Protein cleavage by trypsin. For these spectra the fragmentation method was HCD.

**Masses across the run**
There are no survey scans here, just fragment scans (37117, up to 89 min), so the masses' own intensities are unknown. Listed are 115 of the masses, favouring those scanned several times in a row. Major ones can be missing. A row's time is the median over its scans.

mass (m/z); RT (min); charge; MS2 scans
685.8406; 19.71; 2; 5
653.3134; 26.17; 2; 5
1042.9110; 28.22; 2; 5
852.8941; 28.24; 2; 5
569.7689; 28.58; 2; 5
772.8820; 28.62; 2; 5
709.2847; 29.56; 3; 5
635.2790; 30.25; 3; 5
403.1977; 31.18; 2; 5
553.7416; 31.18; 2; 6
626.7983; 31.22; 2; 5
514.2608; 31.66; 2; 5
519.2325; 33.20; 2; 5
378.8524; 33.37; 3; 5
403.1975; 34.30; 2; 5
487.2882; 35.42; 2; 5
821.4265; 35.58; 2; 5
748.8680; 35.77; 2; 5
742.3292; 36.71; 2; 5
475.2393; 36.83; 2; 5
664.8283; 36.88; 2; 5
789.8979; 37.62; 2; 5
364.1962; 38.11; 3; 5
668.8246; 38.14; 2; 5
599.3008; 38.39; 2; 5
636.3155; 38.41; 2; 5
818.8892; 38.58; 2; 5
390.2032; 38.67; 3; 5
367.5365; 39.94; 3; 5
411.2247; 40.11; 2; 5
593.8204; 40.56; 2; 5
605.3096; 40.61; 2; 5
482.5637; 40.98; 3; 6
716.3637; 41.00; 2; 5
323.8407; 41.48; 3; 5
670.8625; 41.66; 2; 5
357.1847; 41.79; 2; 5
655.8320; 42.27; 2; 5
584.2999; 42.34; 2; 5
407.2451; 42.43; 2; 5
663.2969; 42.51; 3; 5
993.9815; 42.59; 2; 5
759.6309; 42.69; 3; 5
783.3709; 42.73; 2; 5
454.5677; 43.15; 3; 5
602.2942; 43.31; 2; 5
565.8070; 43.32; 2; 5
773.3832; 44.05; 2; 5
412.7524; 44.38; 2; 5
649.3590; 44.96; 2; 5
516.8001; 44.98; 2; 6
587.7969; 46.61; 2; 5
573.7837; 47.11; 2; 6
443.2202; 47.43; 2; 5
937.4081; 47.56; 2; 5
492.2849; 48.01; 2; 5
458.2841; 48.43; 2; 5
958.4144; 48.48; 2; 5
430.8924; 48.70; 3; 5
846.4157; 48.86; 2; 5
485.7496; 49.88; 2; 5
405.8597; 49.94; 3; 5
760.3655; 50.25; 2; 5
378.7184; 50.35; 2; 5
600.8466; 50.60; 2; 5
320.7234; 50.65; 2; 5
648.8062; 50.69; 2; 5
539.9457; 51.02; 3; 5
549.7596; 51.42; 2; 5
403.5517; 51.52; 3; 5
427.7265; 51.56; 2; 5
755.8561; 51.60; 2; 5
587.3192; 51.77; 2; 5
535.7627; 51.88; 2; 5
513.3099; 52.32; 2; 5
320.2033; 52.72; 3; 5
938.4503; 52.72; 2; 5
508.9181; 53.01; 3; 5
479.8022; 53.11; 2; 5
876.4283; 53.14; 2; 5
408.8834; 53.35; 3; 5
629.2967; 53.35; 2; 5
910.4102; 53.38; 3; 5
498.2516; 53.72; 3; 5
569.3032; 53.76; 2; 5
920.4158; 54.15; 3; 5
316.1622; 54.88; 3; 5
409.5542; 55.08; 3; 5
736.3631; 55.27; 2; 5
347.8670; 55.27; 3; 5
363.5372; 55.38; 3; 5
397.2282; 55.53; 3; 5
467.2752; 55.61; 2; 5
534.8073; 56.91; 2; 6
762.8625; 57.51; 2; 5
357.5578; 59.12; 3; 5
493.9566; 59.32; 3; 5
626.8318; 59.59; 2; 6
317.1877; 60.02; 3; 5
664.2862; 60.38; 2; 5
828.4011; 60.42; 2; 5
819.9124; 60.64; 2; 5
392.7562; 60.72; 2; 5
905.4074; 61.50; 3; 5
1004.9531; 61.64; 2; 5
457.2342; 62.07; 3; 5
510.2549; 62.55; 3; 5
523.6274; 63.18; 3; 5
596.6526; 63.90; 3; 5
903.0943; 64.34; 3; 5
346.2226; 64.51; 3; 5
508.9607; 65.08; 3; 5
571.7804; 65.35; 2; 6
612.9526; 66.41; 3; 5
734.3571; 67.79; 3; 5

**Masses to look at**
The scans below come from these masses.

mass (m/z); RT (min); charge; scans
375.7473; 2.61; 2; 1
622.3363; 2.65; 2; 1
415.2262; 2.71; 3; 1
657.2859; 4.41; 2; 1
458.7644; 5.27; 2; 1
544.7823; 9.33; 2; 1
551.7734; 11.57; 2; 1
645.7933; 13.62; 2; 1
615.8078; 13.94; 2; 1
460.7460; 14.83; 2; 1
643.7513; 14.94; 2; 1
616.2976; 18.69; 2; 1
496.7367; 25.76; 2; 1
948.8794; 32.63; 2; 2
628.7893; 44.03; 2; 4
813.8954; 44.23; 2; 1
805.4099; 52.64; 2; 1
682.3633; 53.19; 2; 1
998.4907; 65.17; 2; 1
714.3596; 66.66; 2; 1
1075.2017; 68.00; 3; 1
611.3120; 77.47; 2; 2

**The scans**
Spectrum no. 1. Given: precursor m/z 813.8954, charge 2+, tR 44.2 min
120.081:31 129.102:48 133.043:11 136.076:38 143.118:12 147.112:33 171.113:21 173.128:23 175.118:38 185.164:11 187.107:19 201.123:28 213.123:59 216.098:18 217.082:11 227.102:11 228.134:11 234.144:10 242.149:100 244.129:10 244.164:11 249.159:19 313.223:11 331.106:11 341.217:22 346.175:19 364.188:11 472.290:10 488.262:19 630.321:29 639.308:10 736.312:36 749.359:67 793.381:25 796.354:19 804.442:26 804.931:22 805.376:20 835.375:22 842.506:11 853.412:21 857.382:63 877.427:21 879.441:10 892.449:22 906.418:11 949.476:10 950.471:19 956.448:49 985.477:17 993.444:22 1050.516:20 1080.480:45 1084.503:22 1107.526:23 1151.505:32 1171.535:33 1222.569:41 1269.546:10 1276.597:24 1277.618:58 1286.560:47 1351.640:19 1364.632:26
Possible peptides: {"AGIVDSQVTNNM(ox)FSK": 0.99}
Ions assigned: 242.149: b(3) | 857.382: y(7) | 956.448: y(8) | 129.102: y(1)-H2O | 1286.560: y(11) | 1222.569: y(11)-CH4SO | 147.112: y(1) | 1171.535: y(10) | 120.081: imm(F) | 793.381: y(7)-CH4SO | 892.449: y(8)-CH4SO | 341.217: b(4) | 1084.503: y(9) | 805.376: precursor-NH3^2 | 364.188: y(3)-NH3 | 313.223: a(4) | 1269.546: y(11)-NH3 | 234.144: y(2)

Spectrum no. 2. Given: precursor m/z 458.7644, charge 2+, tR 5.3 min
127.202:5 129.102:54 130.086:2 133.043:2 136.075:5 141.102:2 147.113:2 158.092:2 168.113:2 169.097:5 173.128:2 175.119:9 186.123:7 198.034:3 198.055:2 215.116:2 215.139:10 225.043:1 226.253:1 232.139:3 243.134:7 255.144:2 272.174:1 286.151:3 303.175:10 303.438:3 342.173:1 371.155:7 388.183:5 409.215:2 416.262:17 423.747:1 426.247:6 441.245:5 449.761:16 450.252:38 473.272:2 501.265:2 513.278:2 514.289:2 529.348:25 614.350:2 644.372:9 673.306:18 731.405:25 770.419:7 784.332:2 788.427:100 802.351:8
Possible peptides: {"KGSDIIAGR": 0.99}
Ions assigned: 788.427: y(8) | 450.252: precursor-NH3^2 | 731.405: y(7) | 529.348: y(5) | 416.262: y(4) | 449.761: precursor-H2O^2 | 303.175: y(3) | 175.119: y(1) | 644.372: y(6) | 186.123: b(2) | 371.155: b(4)-NH3 | 770.419: y(8)-H2O | 169.097: b(2)-NH3 | 388.183: b(4) | 232.139: y(2) | 286.151: y(3)-NH3 | 614.350: b(6) | 215.116: y(2)-NH3 | 501.265: b(5) | 158.092: y(1)-NH3 | 255.144: b(3)-H2O | 168.113: b(2)-H2O | 473.272: a(5)
Probably mixed in: LEC(cam)SPGPR/2 at m/z 458.22, with 243.134: b(2) | 272.174: y(2) | 426.247: y(4) | 513.278: y(5) | 673.306: y(6) | 802.351: y(7)

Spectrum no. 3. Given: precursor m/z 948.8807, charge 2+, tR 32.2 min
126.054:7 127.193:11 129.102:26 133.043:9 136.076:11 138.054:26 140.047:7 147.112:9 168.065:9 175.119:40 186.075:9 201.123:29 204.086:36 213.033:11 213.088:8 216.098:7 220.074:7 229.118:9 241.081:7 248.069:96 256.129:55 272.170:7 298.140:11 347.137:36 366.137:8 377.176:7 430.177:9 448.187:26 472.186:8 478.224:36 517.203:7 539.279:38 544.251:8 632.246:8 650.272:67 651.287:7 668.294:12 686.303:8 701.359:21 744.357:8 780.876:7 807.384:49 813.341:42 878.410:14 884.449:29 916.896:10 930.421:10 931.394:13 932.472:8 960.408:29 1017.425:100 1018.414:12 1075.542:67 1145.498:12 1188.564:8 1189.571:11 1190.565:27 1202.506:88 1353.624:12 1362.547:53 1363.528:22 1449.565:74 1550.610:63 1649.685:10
Possible peptides: {"SC(cam)VTSC(cam)GQGFYGDTSDR": 0.99}
Ions assigned: 1017.425: y(9) | 248.069: b(2) | 1202.506: y(11) | 1449.565: y(13) | 650.272: y(6) | 1550.610: y(14) | 1362.547: y(12) | 813.341: y(7) | 175.119: y(1) | 478.224: y(4) | 347.137: b(3) | 201.123: internal-VT | 960.408: y(8) | 448.187: b(4) | 136.076: imm(Y) | 1649.685: y(15) | 430.177: b(4)-H2O | 133.043: imm(C(cam)) | 220.074: a(2) | 377.176: y(3) | 517.203: b(5)-H2O

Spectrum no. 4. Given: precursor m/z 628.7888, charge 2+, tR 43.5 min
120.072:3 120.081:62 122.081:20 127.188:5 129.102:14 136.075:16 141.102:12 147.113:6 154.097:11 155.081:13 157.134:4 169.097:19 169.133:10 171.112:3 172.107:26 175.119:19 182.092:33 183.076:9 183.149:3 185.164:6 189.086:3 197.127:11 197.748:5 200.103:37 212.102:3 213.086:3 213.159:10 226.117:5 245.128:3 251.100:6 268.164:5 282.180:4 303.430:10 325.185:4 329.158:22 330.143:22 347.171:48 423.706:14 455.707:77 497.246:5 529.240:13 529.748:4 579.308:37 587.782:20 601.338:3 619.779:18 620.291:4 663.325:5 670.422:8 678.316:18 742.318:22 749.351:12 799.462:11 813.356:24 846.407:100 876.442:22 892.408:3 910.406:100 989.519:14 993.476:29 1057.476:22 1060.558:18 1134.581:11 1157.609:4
Possible peptides: unknown

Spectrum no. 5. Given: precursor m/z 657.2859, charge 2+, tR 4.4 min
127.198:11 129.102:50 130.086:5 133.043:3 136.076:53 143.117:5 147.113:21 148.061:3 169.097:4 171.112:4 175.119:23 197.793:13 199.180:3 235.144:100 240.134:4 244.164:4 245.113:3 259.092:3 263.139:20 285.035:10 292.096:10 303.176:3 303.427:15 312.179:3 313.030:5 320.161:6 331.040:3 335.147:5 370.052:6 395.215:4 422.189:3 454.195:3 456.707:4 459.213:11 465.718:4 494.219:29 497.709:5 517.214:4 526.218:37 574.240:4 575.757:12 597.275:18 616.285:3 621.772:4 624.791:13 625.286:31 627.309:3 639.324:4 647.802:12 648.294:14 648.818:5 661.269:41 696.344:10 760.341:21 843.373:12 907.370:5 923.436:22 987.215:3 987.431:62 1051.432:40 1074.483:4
Possible peptides: {"YVGSM(ox)VSDM(ox)HR": 0.99}
Ions assigned: 235.144: a(2) | 987.431: y(9)-CH4SO | 136.076: imm(Y) | 661.269: y(5) | 1051.432: y(9) | 526.218: y(9)^2 | 625.286: precursor-CH4SO^2 | 494.219: y(9)-CH4SO^2 | 175.119: y(1) | 760.341: y(6) | 263.139: b(2) | 597.275: y(5)-CH4SO | 843.373: y(7)-CH4SO | 575.757: y(10)^2 | 459.213: y(3) | 696.344: y(6)-CH4SO | 292.096: internal-GSM(ox) | 320.161: b(3) | 497.709: y(8)^2 | 907.370: y(7) | 574.240: y(4) | 395.215: y(3)-CH4SO | 517.214: y(9)-H2O^2 | 454.195: y(7)^2 | 312.179: y(2)

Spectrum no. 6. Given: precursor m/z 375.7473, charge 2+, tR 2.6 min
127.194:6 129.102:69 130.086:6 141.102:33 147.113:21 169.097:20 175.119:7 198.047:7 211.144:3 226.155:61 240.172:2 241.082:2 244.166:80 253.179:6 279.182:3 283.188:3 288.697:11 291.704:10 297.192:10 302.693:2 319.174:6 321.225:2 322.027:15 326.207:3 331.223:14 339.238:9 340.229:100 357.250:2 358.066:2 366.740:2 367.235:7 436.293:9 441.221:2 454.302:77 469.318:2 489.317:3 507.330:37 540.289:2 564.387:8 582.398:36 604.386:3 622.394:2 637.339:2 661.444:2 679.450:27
Possible peptides: {"APKPLPK": 0.50, "APKPIPK": 0.50}
Ions assigned (first sequence): 340.229: y(6)^2 | 244.166: y(2) | 454.302: y(4) | 129.102: y(1)-H2O | 226.155: y(2)-H2O | 507.330: b(5) | 582.398: y(5) | 141.102: a(2) | 679.450: y(6) | 147.113: y(1) | 169.097: b(2) | 297.192: b(3) | 291.704: y(5)^2 | 339.238: y(3)-H2O | 436.293: y(4)-H2O | 367.235: precursor-NH3^2 | 130.086: y(1)-NH3 | 604.386: b(6) | 489.317: b(5)-H2O | 283.188: y(5)-NH3^2 | 279.182: b(3)-H2O | 211.144: internal-PL | 357.250: y(3) | 366.740: precursor-H2O^2 | 302.693: b(6)^2

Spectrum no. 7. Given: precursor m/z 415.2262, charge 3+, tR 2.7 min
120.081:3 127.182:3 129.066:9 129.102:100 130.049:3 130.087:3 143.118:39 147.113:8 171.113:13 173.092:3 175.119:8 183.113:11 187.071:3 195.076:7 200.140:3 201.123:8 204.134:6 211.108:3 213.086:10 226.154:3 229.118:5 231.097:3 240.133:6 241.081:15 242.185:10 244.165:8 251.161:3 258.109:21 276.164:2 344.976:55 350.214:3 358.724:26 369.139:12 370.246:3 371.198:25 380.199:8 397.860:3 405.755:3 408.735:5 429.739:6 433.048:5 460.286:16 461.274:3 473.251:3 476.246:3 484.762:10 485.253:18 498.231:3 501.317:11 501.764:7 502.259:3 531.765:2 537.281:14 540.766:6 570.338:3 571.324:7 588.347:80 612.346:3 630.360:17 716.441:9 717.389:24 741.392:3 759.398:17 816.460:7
Possible peptides: {"AVAGEVGAQKEGK": 0.99}
Ions assigned: 129.102: y(1)-H2O | 143.118: a(2) | 717.389: y(7) | 537.281: y(11)^2 | 171.113: b(2) | 147.113: y(1) | 816.460: y(8) | 571.324: y(5)-H2O | 501.764: y(10)^2 | 204.134: y(2) | 540.766: b(12)-NH3^2 | 408.735: y(8)^2 | 130.087: y(1)-NH3 | 461.274: y(4) | 473.251: y(9)^2

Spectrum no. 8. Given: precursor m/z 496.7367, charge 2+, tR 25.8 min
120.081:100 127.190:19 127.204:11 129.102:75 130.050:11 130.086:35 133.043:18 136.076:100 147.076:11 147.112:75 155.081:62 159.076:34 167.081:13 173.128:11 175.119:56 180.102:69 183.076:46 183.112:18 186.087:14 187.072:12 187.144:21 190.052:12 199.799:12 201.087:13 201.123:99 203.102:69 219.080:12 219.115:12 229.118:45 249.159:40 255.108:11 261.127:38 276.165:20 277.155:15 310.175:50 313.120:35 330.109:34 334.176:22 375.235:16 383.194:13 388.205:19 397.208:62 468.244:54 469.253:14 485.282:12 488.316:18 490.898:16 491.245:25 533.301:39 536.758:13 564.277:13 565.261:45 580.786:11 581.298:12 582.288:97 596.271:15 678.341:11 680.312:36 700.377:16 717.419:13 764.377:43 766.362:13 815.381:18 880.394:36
Possible peptides: {"(pyro)-QADLNASYK": 0.90}
Ions assigned: 136.076: imm(Y) | 582.288: y(5) | 129.102: y(1)-H2O | 147.112: y(1) | 155.081: a(2) | 397.208: y(3) | 468.244: y(4) | 310.175: y(2) | 183.076: b(2) | 565.261: y(5)-NH3 | 130.086: y(1)-NH3 | 596.271: b(6) | 564.277: y(5)-H2O | 678.341: y(6)-NH3

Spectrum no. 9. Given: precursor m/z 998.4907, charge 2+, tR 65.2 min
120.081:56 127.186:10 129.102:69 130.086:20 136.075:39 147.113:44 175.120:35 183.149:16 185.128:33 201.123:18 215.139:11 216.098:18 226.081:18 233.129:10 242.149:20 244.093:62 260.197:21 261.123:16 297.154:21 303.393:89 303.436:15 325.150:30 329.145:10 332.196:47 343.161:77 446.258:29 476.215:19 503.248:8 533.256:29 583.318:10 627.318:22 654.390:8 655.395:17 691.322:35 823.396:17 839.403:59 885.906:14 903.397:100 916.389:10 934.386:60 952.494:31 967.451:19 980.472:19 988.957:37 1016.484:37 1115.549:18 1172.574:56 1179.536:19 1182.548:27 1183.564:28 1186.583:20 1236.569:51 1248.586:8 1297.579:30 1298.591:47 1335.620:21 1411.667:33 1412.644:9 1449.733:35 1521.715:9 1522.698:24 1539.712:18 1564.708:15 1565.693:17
Possible peptides: {"AIFVNDVGYLPDGTPM(ox)NR selected as M+1": 0.75, "AIFVN(deam)DVGYLPDGTPM(ox)NR": 0.20}
Ions assigned (first sequence): 903.397: y(8) | 839.403: y(8)-CH4SO | 1172.574: y(11)-CH4SO | 120.081: imm(F) | 1236.569: y(11) | 332.196: b(3) | 136.075: imm(Y) | 1016.484: y(9) | 691.322: y(6) | 175.120: y(1) | 185.128: b(2) | 533.256: y(4) | 627.318: y(6)-CH4SO | 1335.620: y(12) | 1179.536: y(10) | 476.215: internal-FVND | 1115.549: y(10)-CH4SO | 823.396: y(15)-H2O^2 | 1564.708: y(14) | 329.145: internal-VND

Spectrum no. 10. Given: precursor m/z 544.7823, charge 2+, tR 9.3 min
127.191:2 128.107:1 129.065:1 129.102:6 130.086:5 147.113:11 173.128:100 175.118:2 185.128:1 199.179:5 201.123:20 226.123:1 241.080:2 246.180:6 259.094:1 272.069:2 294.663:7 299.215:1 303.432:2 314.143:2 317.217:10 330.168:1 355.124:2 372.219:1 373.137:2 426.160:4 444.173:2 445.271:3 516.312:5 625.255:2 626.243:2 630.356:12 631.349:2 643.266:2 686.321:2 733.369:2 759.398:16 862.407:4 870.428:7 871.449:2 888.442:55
Possible peptides: {"SIEENAQAVK": 0.99}
Ions assigned: 173.128: a(2) | 888.442: y(8) | 201.123: b(2) | 759.398: y(7) | 630.356: y(6) | 147.113: y(1) | 317.217: y(3) | 870.428: y(8)-H2O | 129.102: y(1)-H2O | 246.180: y(2) | 130.086: y(1)-NH3 | 516.312: y(5) | 314.143: internal-NAQ | 444.173: internal-EENA | 373.137: internal-EEN | 355.124: internal-EEN-H2O | 241.080: internal-EE-H2O | 259.094: internal-EE | 330.168: b(3)

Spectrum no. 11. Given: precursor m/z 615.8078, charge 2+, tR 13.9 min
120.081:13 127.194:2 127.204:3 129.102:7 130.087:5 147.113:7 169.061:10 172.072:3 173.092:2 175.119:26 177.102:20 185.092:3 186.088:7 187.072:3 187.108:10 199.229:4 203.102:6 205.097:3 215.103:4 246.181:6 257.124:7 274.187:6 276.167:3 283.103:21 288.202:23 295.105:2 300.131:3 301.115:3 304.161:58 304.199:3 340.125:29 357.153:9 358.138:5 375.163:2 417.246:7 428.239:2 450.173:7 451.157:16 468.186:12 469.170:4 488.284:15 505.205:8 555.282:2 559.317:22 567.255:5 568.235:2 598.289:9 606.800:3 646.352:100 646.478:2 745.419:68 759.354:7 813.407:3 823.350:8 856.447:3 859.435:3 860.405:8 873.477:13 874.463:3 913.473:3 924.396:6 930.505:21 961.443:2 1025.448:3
Possible peptides: {"EGNGQVSAAELR": 0.99}
Ions assigned: 646.352: y(6) | 745.419: y(7) | 340.125: b(4)-H2O | 175.119: y(1) | 288.202: y(2) | 559.317: y(5) | 930.505: y(9) | 283.103: b(3)-H2O | 488.284: y(4) | 873.477: y(8) | 468.186: b(5)-H2O | 169.061: b(2)-H2O | 187.108: internal-VS | 357.153: internal-GNGQ | 186.088: internal-GQ | 417.246: y(3) | 358.138: b(4) | 567.255: b(6)-H2O | 469.170: b(5)-NH3 | 856.447: y(8)-NH3 | 172.072: internal-GN | 913.473: y(9)-NH3 | 187.072: b(2) | 300.131: internal-NGQ | 606.800: precursor-H2O^2 | 301.115: b(3) | 428.239: y(8)-H2O^2 | 568.235: b(6)-NH3

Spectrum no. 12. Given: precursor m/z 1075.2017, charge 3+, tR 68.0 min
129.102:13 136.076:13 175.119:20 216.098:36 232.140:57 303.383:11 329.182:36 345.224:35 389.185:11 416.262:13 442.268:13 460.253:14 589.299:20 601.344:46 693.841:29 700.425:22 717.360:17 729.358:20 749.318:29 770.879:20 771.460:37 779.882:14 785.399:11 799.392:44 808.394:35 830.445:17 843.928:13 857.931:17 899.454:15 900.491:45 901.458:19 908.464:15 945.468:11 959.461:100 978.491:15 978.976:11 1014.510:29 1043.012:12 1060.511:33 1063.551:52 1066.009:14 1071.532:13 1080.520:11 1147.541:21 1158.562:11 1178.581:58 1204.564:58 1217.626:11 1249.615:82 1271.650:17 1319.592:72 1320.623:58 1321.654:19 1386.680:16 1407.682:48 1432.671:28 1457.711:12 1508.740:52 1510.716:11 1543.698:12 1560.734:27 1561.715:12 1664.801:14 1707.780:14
Possible peptides: {"AAAEAHHKAIGSVDSNGVTSAADYEAVNAALGR": 0.90}
Ions assigned: 1249.615: y(12) | 1178.581: y(11) | 232.140: y(2) | 1063.551: y(10) | 1508.740: y(15) | 1407.682: y(14) | 601.344: y(6) | 900.491: y(9) | 799.392: b(8)-NH3 | 329.182: internal-AIGS | 345.224: y(3) | 175.119: y(1) | 136.076: imm(Y) | 416.262: y(4) | 978.976: b(21)-H2O^2

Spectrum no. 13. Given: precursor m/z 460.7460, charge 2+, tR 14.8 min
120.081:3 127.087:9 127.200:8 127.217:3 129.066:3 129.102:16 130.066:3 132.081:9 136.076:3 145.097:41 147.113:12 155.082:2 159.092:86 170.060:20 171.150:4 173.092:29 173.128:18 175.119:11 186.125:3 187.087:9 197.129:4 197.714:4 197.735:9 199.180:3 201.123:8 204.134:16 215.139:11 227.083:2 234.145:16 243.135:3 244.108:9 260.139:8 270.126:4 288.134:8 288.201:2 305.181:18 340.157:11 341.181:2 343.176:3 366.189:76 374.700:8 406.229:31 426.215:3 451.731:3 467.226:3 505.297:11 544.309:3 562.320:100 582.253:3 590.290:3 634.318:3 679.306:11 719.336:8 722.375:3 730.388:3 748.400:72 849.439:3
Possible peptides: {"ATWGVTTGK": 0.99}
Ions assigned: 562.320: y(6) | 159.092: imm(W) | 366.189: y(7)-NH3^2 | 748.400: y(7) | 145.097: a(2) | 406.229: y(4) | 173.092: b(2) | 305.181: y(3) | 173.128: internal-VT-CO | 129.102: y(1)-H2O | 204.134: y(2) | 147.113: y(1) | 505.297: y(5) | 244.108: internal-WG | 288.134: internal-TW | 260.139: internal-TW-CO | 374.700: y(7)^2 | 201.123: internal-VT | 270.126: internal-TW-H2O | 730.388: y(7)-H2O | 186.125: y(2)-H2O | 544.309: y(6)-H2O | 849.439: y(8) | 343.176: internal-WGV | 155.082: b(2)-H2O

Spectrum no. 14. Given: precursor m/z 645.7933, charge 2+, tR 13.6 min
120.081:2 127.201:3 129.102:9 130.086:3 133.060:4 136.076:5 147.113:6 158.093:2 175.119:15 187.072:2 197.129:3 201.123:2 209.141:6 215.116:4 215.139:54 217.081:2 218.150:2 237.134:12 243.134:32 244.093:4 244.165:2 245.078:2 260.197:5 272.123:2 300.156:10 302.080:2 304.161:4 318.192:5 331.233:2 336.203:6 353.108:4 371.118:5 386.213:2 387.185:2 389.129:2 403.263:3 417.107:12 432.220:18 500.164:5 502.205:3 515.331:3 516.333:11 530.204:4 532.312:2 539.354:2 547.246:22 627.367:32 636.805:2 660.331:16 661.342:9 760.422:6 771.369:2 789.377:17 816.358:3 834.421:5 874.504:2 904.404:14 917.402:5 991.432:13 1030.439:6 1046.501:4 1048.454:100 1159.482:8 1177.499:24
Possible peptides: {"IEGSDEIDQER": 0.99}
Ions assigned: 1048.454: y(9) | 215.139: a(2) | 243.134: b(2) | 1177.499: y(10) | 547.246: y(4) | 432.220: y(3) | 789.377: y(6) | 660.331: y(5) | 175.119: y(1) | 904.404: y(7) | 991.432: y(8) | 300.156: b(3) | 1159.482: y(10)-H2O | 1030.439: y(9)-H2O | 244.093: internal-DQ | 304.161: y(2) | 187.072: internal-EG | 389.129: internal-EGSD | 245.078: internal-DE | 771.369: y(6)-H2O | 217.081: internal-DE-CO | 158.093: y(1)-NH3 | 387.185: b(4)

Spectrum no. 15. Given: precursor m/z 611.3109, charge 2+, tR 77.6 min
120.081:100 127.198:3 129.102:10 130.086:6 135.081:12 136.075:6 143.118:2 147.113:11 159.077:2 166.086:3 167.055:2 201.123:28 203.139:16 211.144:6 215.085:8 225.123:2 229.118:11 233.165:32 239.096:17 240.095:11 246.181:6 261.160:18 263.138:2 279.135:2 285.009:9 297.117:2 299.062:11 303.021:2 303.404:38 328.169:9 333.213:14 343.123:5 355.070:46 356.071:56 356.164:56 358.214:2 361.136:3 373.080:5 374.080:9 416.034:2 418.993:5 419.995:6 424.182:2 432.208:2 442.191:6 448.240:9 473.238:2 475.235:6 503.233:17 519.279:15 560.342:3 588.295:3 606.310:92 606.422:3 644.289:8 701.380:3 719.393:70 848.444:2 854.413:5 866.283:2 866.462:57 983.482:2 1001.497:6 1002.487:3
Possible peptides: {"C(pyrocam)VIFLSADSVK": 0.70}
Ions assigned: 120.081: imm(F) | 606.310: y(6) | 719.393: y(7) | 866.462: y(8) | 356.164: b(3) | 233.165: internal-IF-CO | 201.123: internal-LS | 261.160: internal-IF | 503.233: b(4) | 519.279: y(5) | 333.213: y(3) | 147.113: y(1) | 129.102: y(1)-H2O | 328.169: a(3) | 448.240: y(4) | 215.085: a(2) | 130.086: y(1)-NH3 | 475.235: a(4) | 246.181: y(2) | 361.136: internal-SADS | 701.380: y(7)-H2O | 588.295: y(6)-H2O | 848.444: y(8)-H2O | 159.077: internal-SA

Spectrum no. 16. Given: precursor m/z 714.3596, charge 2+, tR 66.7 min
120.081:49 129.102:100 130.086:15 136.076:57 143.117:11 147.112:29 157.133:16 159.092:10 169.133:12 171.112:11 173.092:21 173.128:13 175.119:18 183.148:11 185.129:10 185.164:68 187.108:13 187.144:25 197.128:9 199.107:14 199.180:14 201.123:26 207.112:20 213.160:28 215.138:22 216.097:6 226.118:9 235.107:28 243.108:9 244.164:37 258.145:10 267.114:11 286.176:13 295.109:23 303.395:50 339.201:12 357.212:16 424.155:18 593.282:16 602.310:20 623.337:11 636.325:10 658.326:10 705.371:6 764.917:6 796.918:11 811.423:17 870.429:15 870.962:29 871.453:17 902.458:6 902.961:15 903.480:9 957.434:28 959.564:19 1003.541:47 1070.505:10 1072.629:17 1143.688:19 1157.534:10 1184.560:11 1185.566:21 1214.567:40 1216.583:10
Possible peptides: {"VIGSLSNFDEFAK selected as M+1": 0.35, "VLGSLSNFDEFAK selected as M+1": 0.35}
Ions assigned (first sequence): 129.102: y(1)-H2O | 185.164: a(2) | 120.081: imm(F) | 1214.567: y(11) | 147.112: y(1) | 957.434: y(8) | 213.160: b(2) | 201.123: y(2)-NH3 | 357.212: b(4) | 130.086: y(1)-NH3 | 339.201: b(4)-H2O | 258.145: internal-IGS | 1070.505: y(9) | 1157.534: y(10)

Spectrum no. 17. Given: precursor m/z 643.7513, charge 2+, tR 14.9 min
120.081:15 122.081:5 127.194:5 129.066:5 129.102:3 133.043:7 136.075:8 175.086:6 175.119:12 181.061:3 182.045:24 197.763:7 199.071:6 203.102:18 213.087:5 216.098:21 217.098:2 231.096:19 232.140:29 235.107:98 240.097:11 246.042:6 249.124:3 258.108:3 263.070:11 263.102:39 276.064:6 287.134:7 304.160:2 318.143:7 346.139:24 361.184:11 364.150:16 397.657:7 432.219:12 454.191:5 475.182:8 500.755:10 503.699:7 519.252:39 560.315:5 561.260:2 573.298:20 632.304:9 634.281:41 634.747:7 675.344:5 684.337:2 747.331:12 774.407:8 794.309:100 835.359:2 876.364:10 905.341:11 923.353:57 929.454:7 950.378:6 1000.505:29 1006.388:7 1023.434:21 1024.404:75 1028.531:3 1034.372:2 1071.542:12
Possible peptides: {"DFTEC(cam)DSAEGR": 0.99}
Ions assigned: 794.309: y(7) | 235.107: a(2) | 1024.404: y(9) | 923.353: y(8) | 634.281: y(6) | 519.252: y(5) | 263.102: b(2) | 232.140: y(2) | 346.139: b(3)-H2O | 231.096: internal-TE | 203.102: internal-TE-CO | 364.150: b(3) | 120.081: imm(F) | 175.119: y(1) | 432.219: y(4) | 240.097: internal-AEG-H2O | 361.184: y(3) | 905.341: y(8)-H2O | 475.182: b(4)-H2O | 133.043: imm(C(cam)) | 397.657: y(7)^2 | 634.747: precursor-H2O^2 | 503.699: y(9)-H2O^2 | 1006.388: y(9)-H2O | 276.064: internal-C(cam)D | 213.087: internal-TE-H2O | 258.108: internal-AEG | 249.124: internal-FT

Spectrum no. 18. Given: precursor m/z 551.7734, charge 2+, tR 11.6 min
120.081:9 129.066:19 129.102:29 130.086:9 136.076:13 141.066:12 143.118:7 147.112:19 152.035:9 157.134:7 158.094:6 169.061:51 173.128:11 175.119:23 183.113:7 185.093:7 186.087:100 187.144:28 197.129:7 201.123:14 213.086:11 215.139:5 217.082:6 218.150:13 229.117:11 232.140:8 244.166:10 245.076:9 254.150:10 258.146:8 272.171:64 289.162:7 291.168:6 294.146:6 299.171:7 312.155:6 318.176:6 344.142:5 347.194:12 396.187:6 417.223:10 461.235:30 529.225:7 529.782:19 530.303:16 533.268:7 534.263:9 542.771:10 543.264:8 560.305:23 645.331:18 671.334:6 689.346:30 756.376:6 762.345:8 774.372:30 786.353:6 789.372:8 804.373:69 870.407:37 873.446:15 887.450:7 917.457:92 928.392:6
Possible peptides: {"GQLDEVNAEK": 0.99}
Ions assigned: 186.087: b(2) | 917.457: y(8) | 804.373: y(7) | 169.061: b(2)-NH3 | 461.235: y(4) | 689.346: y(6) | 129.102: y(1)-H2O | 560.305: y(5) | 147.112: y(1) | 201.123: internal-LD-CO | 347.194: y(3) | 229.117: internal-LD | 542.771: precursor-H2O^2 | 130.086: y(1)-NH3 | 245.076: internal-DE | 543.264: precursor-NH3^2 | 258.146: y(2)-H2O | 299.171: b(3) | 217.082: internal-DE-CO | 396.187: b(4)-H2O | 671.334: y(6)-H2O | 158.094: a(2) | 344.142: internal-DEV

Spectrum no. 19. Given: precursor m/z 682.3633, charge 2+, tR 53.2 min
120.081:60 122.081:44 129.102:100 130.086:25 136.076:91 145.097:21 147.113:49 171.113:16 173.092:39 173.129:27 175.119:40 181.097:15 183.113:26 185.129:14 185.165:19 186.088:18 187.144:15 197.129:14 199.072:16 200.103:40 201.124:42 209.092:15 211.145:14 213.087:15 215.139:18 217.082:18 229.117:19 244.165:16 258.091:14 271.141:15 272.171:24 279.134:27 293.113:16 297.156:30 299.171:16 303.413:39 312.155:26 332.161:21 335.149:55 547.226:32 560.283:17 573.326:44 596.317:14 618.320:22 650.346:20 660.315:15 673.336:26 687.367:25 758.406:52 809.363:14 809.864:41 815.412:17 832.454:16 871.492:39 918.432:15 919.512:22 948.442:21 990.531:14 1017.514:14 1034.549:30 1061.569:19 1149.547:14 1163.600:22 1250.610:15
Possible peptides: {"LSEYLANPTLDK": 0.99}
Ions assigned: 129.102: y(1)-H2O | 136.076: imm(Y) | 758.406: y(7) | 147.113: y(1) | 573.326: y(5) | 201.124: b(2) | 871.492: y(8) | 1034.549: y(9) | 173.129: a(2) | 312.155: b(3)-H2O | 183.113: b(2)-H2O | 130.086: y(1)-NH3 | 687.367: y(6) | 1163.600: y(10) | 299.171: internal-LAN | 1250.610: y(11) | 1017.514: y(9)-NH3

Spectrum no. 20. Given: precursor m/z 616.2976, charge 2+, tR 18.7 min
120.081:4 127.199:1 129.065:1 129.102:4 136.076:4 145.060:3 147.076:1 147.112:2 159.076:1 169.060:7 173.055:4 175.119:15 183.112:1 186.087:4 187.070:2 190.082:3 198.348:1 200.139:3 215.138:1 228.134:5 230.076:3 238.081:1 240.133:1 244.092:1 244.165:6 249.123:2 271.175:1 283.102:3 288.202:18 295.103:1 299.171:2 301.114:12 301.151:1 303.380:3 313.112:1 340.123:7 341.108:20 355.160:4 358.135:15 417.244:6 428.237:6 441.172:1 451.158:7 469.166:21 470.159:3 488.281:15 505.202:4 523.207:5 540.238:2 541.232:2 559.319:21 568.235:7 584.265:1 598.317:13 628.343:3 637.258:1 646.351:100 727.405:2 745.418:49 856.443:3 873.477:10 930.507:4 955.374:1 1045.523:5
Relative to scan 11, the neutral mass is about 0.98 Da heavier. Shared peaks include scan 11's y(1), y(2), y(3), y(4), y(5), y(6), y(7) and y(8).
Possible peptides: {"EGN(deam)GQVSAAELR": 0.95}
Ions assigned: 646.351: y(6) | 745.418: y(7) | 559.319: y(5) | 469.166: b(5)-H2O | 341.108: b(4)-H2O | 288.202: y(2) | 175.119: y(1) | 488.281: y(4) | 358.135: internal-GN(deam)GQ | 301.114: internal-N(deam)GQ | 873.477: y(8) | 568.235: b(6)-H2O | 169.060: b(2)-H2O | 428.237: y(8)-H2O^2 | 417.244: y(3) | 228.134: internal-QV | 1045.523: y(10) | 173.055: internal-GN(deam) | 186.087: internal-GQ | 856.443: y(8)-NH3 | 200.139: internal-QV-CO | 145.060: internal-GN(deam)-CO | 230.076: internal-GN(deam)G | 628.343: y(6)-H2O | 187.070: b(2) | 727.405: y(7)-H2O | 159.076: a(2) | 271.175: y(2)-NH3

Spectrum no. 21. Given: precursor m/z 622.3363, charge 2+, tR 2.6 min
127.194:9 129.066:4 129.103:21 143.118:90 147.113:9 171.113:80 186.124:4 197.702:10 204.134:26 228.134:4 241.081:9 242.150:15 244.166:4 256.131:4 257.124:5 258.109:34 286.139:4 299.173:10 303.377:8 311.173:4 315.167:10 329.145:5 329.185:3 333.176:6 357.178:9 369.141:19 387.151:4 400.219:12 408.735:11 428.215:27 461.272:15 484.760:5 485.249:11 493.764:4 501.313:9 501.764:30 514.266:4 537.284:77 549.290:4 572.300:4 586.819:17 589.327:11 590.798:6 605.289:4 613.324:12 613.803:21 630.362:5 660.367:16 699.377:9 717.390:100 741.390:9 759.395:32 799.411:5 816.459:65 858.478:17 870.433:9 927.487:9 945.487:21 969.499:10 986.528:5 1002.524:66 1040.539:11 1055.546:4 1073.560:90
The same neutral mass as scan 7, at another charge and at about the same time. Shared peaks include that scan's y(1), y(2), y(4), y(7), y(8), y(8)^2, y(10)^2 and y(11)^2.
Possible peptides: {"AVAGEVGAQKEGK": 0.99}
Ions assigned: 717.390: y(7) | 143.118: a(2) | 1073.560: y(11) | 171.113: b(2) | 537.284: y(11)^2 | 1002.524: y(10) | 816.459: y(8) | 258.109: internal-AGE | 501.764: y(10)^2 | 428.215: b(5) | 204.134: y(2) | 129.103: y(1)-H2O | 586.819: y(12)^2 | 660.367: y(6) | 461.272: y(4) | 242.150: b(3) | 400.219: y(8)-NH3^2 | 1040.539: b(11) | 408.735: y(8)^2 | 589.327: y(5) | 315.167: y(3)-H2O | 299.173: b(4) | 357.178: internal-VAGE | 147.113: y(1) | 927.487: y(9)-H2O | 699.377: y(7)-H2O | 333.176: y(3) | 257.124: internal-GAQ | 286.139: internal-GEV | 186.124: y(2)-H2O | 228.134: internal-VAG | 1055.546: y(11)-H2O | 129.066: internal-AG | 572.300: y(5)-NH3

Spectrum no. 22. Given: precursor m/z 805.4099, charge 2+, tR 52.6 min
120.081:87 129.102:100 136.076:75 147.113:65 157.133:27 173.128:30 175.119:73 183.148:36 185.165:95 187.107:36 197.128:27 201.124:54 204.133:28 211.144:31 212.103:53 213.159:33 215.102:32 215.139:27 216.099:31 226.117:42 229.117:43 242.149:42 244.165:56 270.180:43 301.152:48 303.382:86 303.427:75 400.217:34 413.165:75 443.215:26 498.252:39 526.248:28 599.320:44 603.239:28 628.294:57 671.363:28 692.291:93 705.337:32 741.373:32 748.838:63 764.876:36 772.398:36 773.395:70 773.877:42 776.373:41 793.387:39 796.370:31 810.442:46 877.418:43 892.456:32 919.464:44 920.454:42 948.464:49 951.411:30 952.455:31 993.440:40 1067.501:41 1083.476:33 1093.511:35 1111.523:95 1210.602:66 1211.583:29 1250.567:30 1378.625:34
Possible peptides: {"GTAAVVYATAEEASAAK": 0.99}
Ions assigned: 129.102: y(1)-H2O | 1111.523: y(11) | 136.076: imm(Y) | 1210.602: y(12) | 147.113: y(1) | 201.124: y(2)-NH3 | 212.103: b(3)-H2O | 948.464: y(10) | 301.152: b(4) | 270.180: internal-AVV | 877.418: y(9) | 242.149: internal-AAV | 776.373: y(8) | 1093.511: y(11)-H2O | 400.217: b(5) | 705.337: y(7)

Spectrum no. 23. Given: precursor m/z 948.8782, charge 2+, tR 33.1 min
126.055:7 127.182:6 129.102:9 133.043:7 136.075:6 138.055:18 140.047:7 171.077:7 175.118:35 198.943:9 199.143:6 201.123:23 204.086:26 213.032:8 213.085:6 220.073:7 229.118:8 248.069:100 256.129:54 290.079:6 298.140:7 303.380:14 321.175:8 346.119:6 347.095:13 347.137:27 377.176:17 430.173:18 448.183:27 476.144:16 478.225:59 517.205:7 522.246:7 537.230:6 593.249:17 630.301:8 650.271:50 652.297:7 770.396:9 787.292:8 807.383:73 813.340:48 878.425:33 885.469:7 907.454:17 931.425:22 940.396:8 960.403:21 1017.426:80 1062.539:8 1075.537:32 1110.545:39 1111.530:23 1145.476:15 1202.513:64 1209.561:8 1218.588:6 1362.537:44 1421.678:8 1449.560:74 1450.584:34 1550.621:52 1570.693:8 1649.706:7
Same precursor as scan 3. The peaks in common include that scan's y(7), y(8), y(9), y(11), y(12), y(13), y(14) and y(15).
Possible peptides: {"SC(cam)VTSC(cam)GQGFYGDTSDR": 0.99}
Ions assigned: 248.069: b(2) | 1017.426: y(9) | 1449.560: y(13) | 1202.513: y(11) | 478.225: y(4) | 1550.621: y(14) | 650.271: y(6) | 813.340: y(7) | 1362.537: y(12) | 175.118: y(1) | 347.137: b(3) | 448.183: b(4) | 201.123: internal-VT | 960.403: y(8) | 430.173: b(4)-H2O | 377.176: y(3) | 593.249: y(5) | 1145.476: y(10) | 133.043: imm(C(cam)) | 220.073: a(2) | 517.205: b(5)-H2O | 1649.706: y(15) | 136.075: imm(Y) | 346.119: internal-C(cam)GQ

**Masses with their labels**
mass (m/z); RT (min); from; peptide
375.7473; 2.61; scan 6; APKPLPK (I or L uncertain)
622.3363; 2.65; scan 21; AVAGEVGAQKEGK
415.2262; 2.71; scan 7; AVAGEVGAQKEGK
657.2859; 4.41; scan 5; YVGSM(ox)VSDM(ox)HR
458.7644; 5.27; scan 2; KGSDIIAGR
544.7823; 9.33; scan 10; SIEENAQAVK
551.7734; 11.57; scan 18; GQLDEVNAEK
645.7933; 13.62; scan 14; IEGSDEIDQER
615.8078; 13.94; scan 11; EGNGQVSAAELR
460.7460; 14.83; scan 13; ATWGVTTGK
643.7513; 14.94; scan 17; DFTEC(cam)DSAEGR
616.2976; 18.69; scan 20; EGN(deam)GQVSAAELR
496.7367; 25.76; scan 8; (pyro)-QADLNASYK
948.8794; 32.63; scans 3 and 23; SC(cam)VTSC(cam)GQGFYGDTSDR
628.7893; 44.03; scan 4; unassigned
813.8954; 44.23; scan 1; AGIVDSQVTNNM(ox)FSK
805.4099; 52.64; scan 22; GTAAVVYATAEEASAAK
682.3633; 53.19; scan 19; LSEYLANPTLDK
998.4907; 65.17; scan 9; AIFVNDVGYLPDGTPM(ox)NR selected as M+1 (uncertain)
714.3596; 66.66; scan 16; VIGSLSNFDEFAK selected as M+1 (only a guess)
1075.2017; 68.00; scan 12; AAAEAHHKAIGSVDSNGVTSAADYEAVNAALGR
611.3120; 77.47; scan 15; C(pyrocam)VIFLSADSVK (uncertain)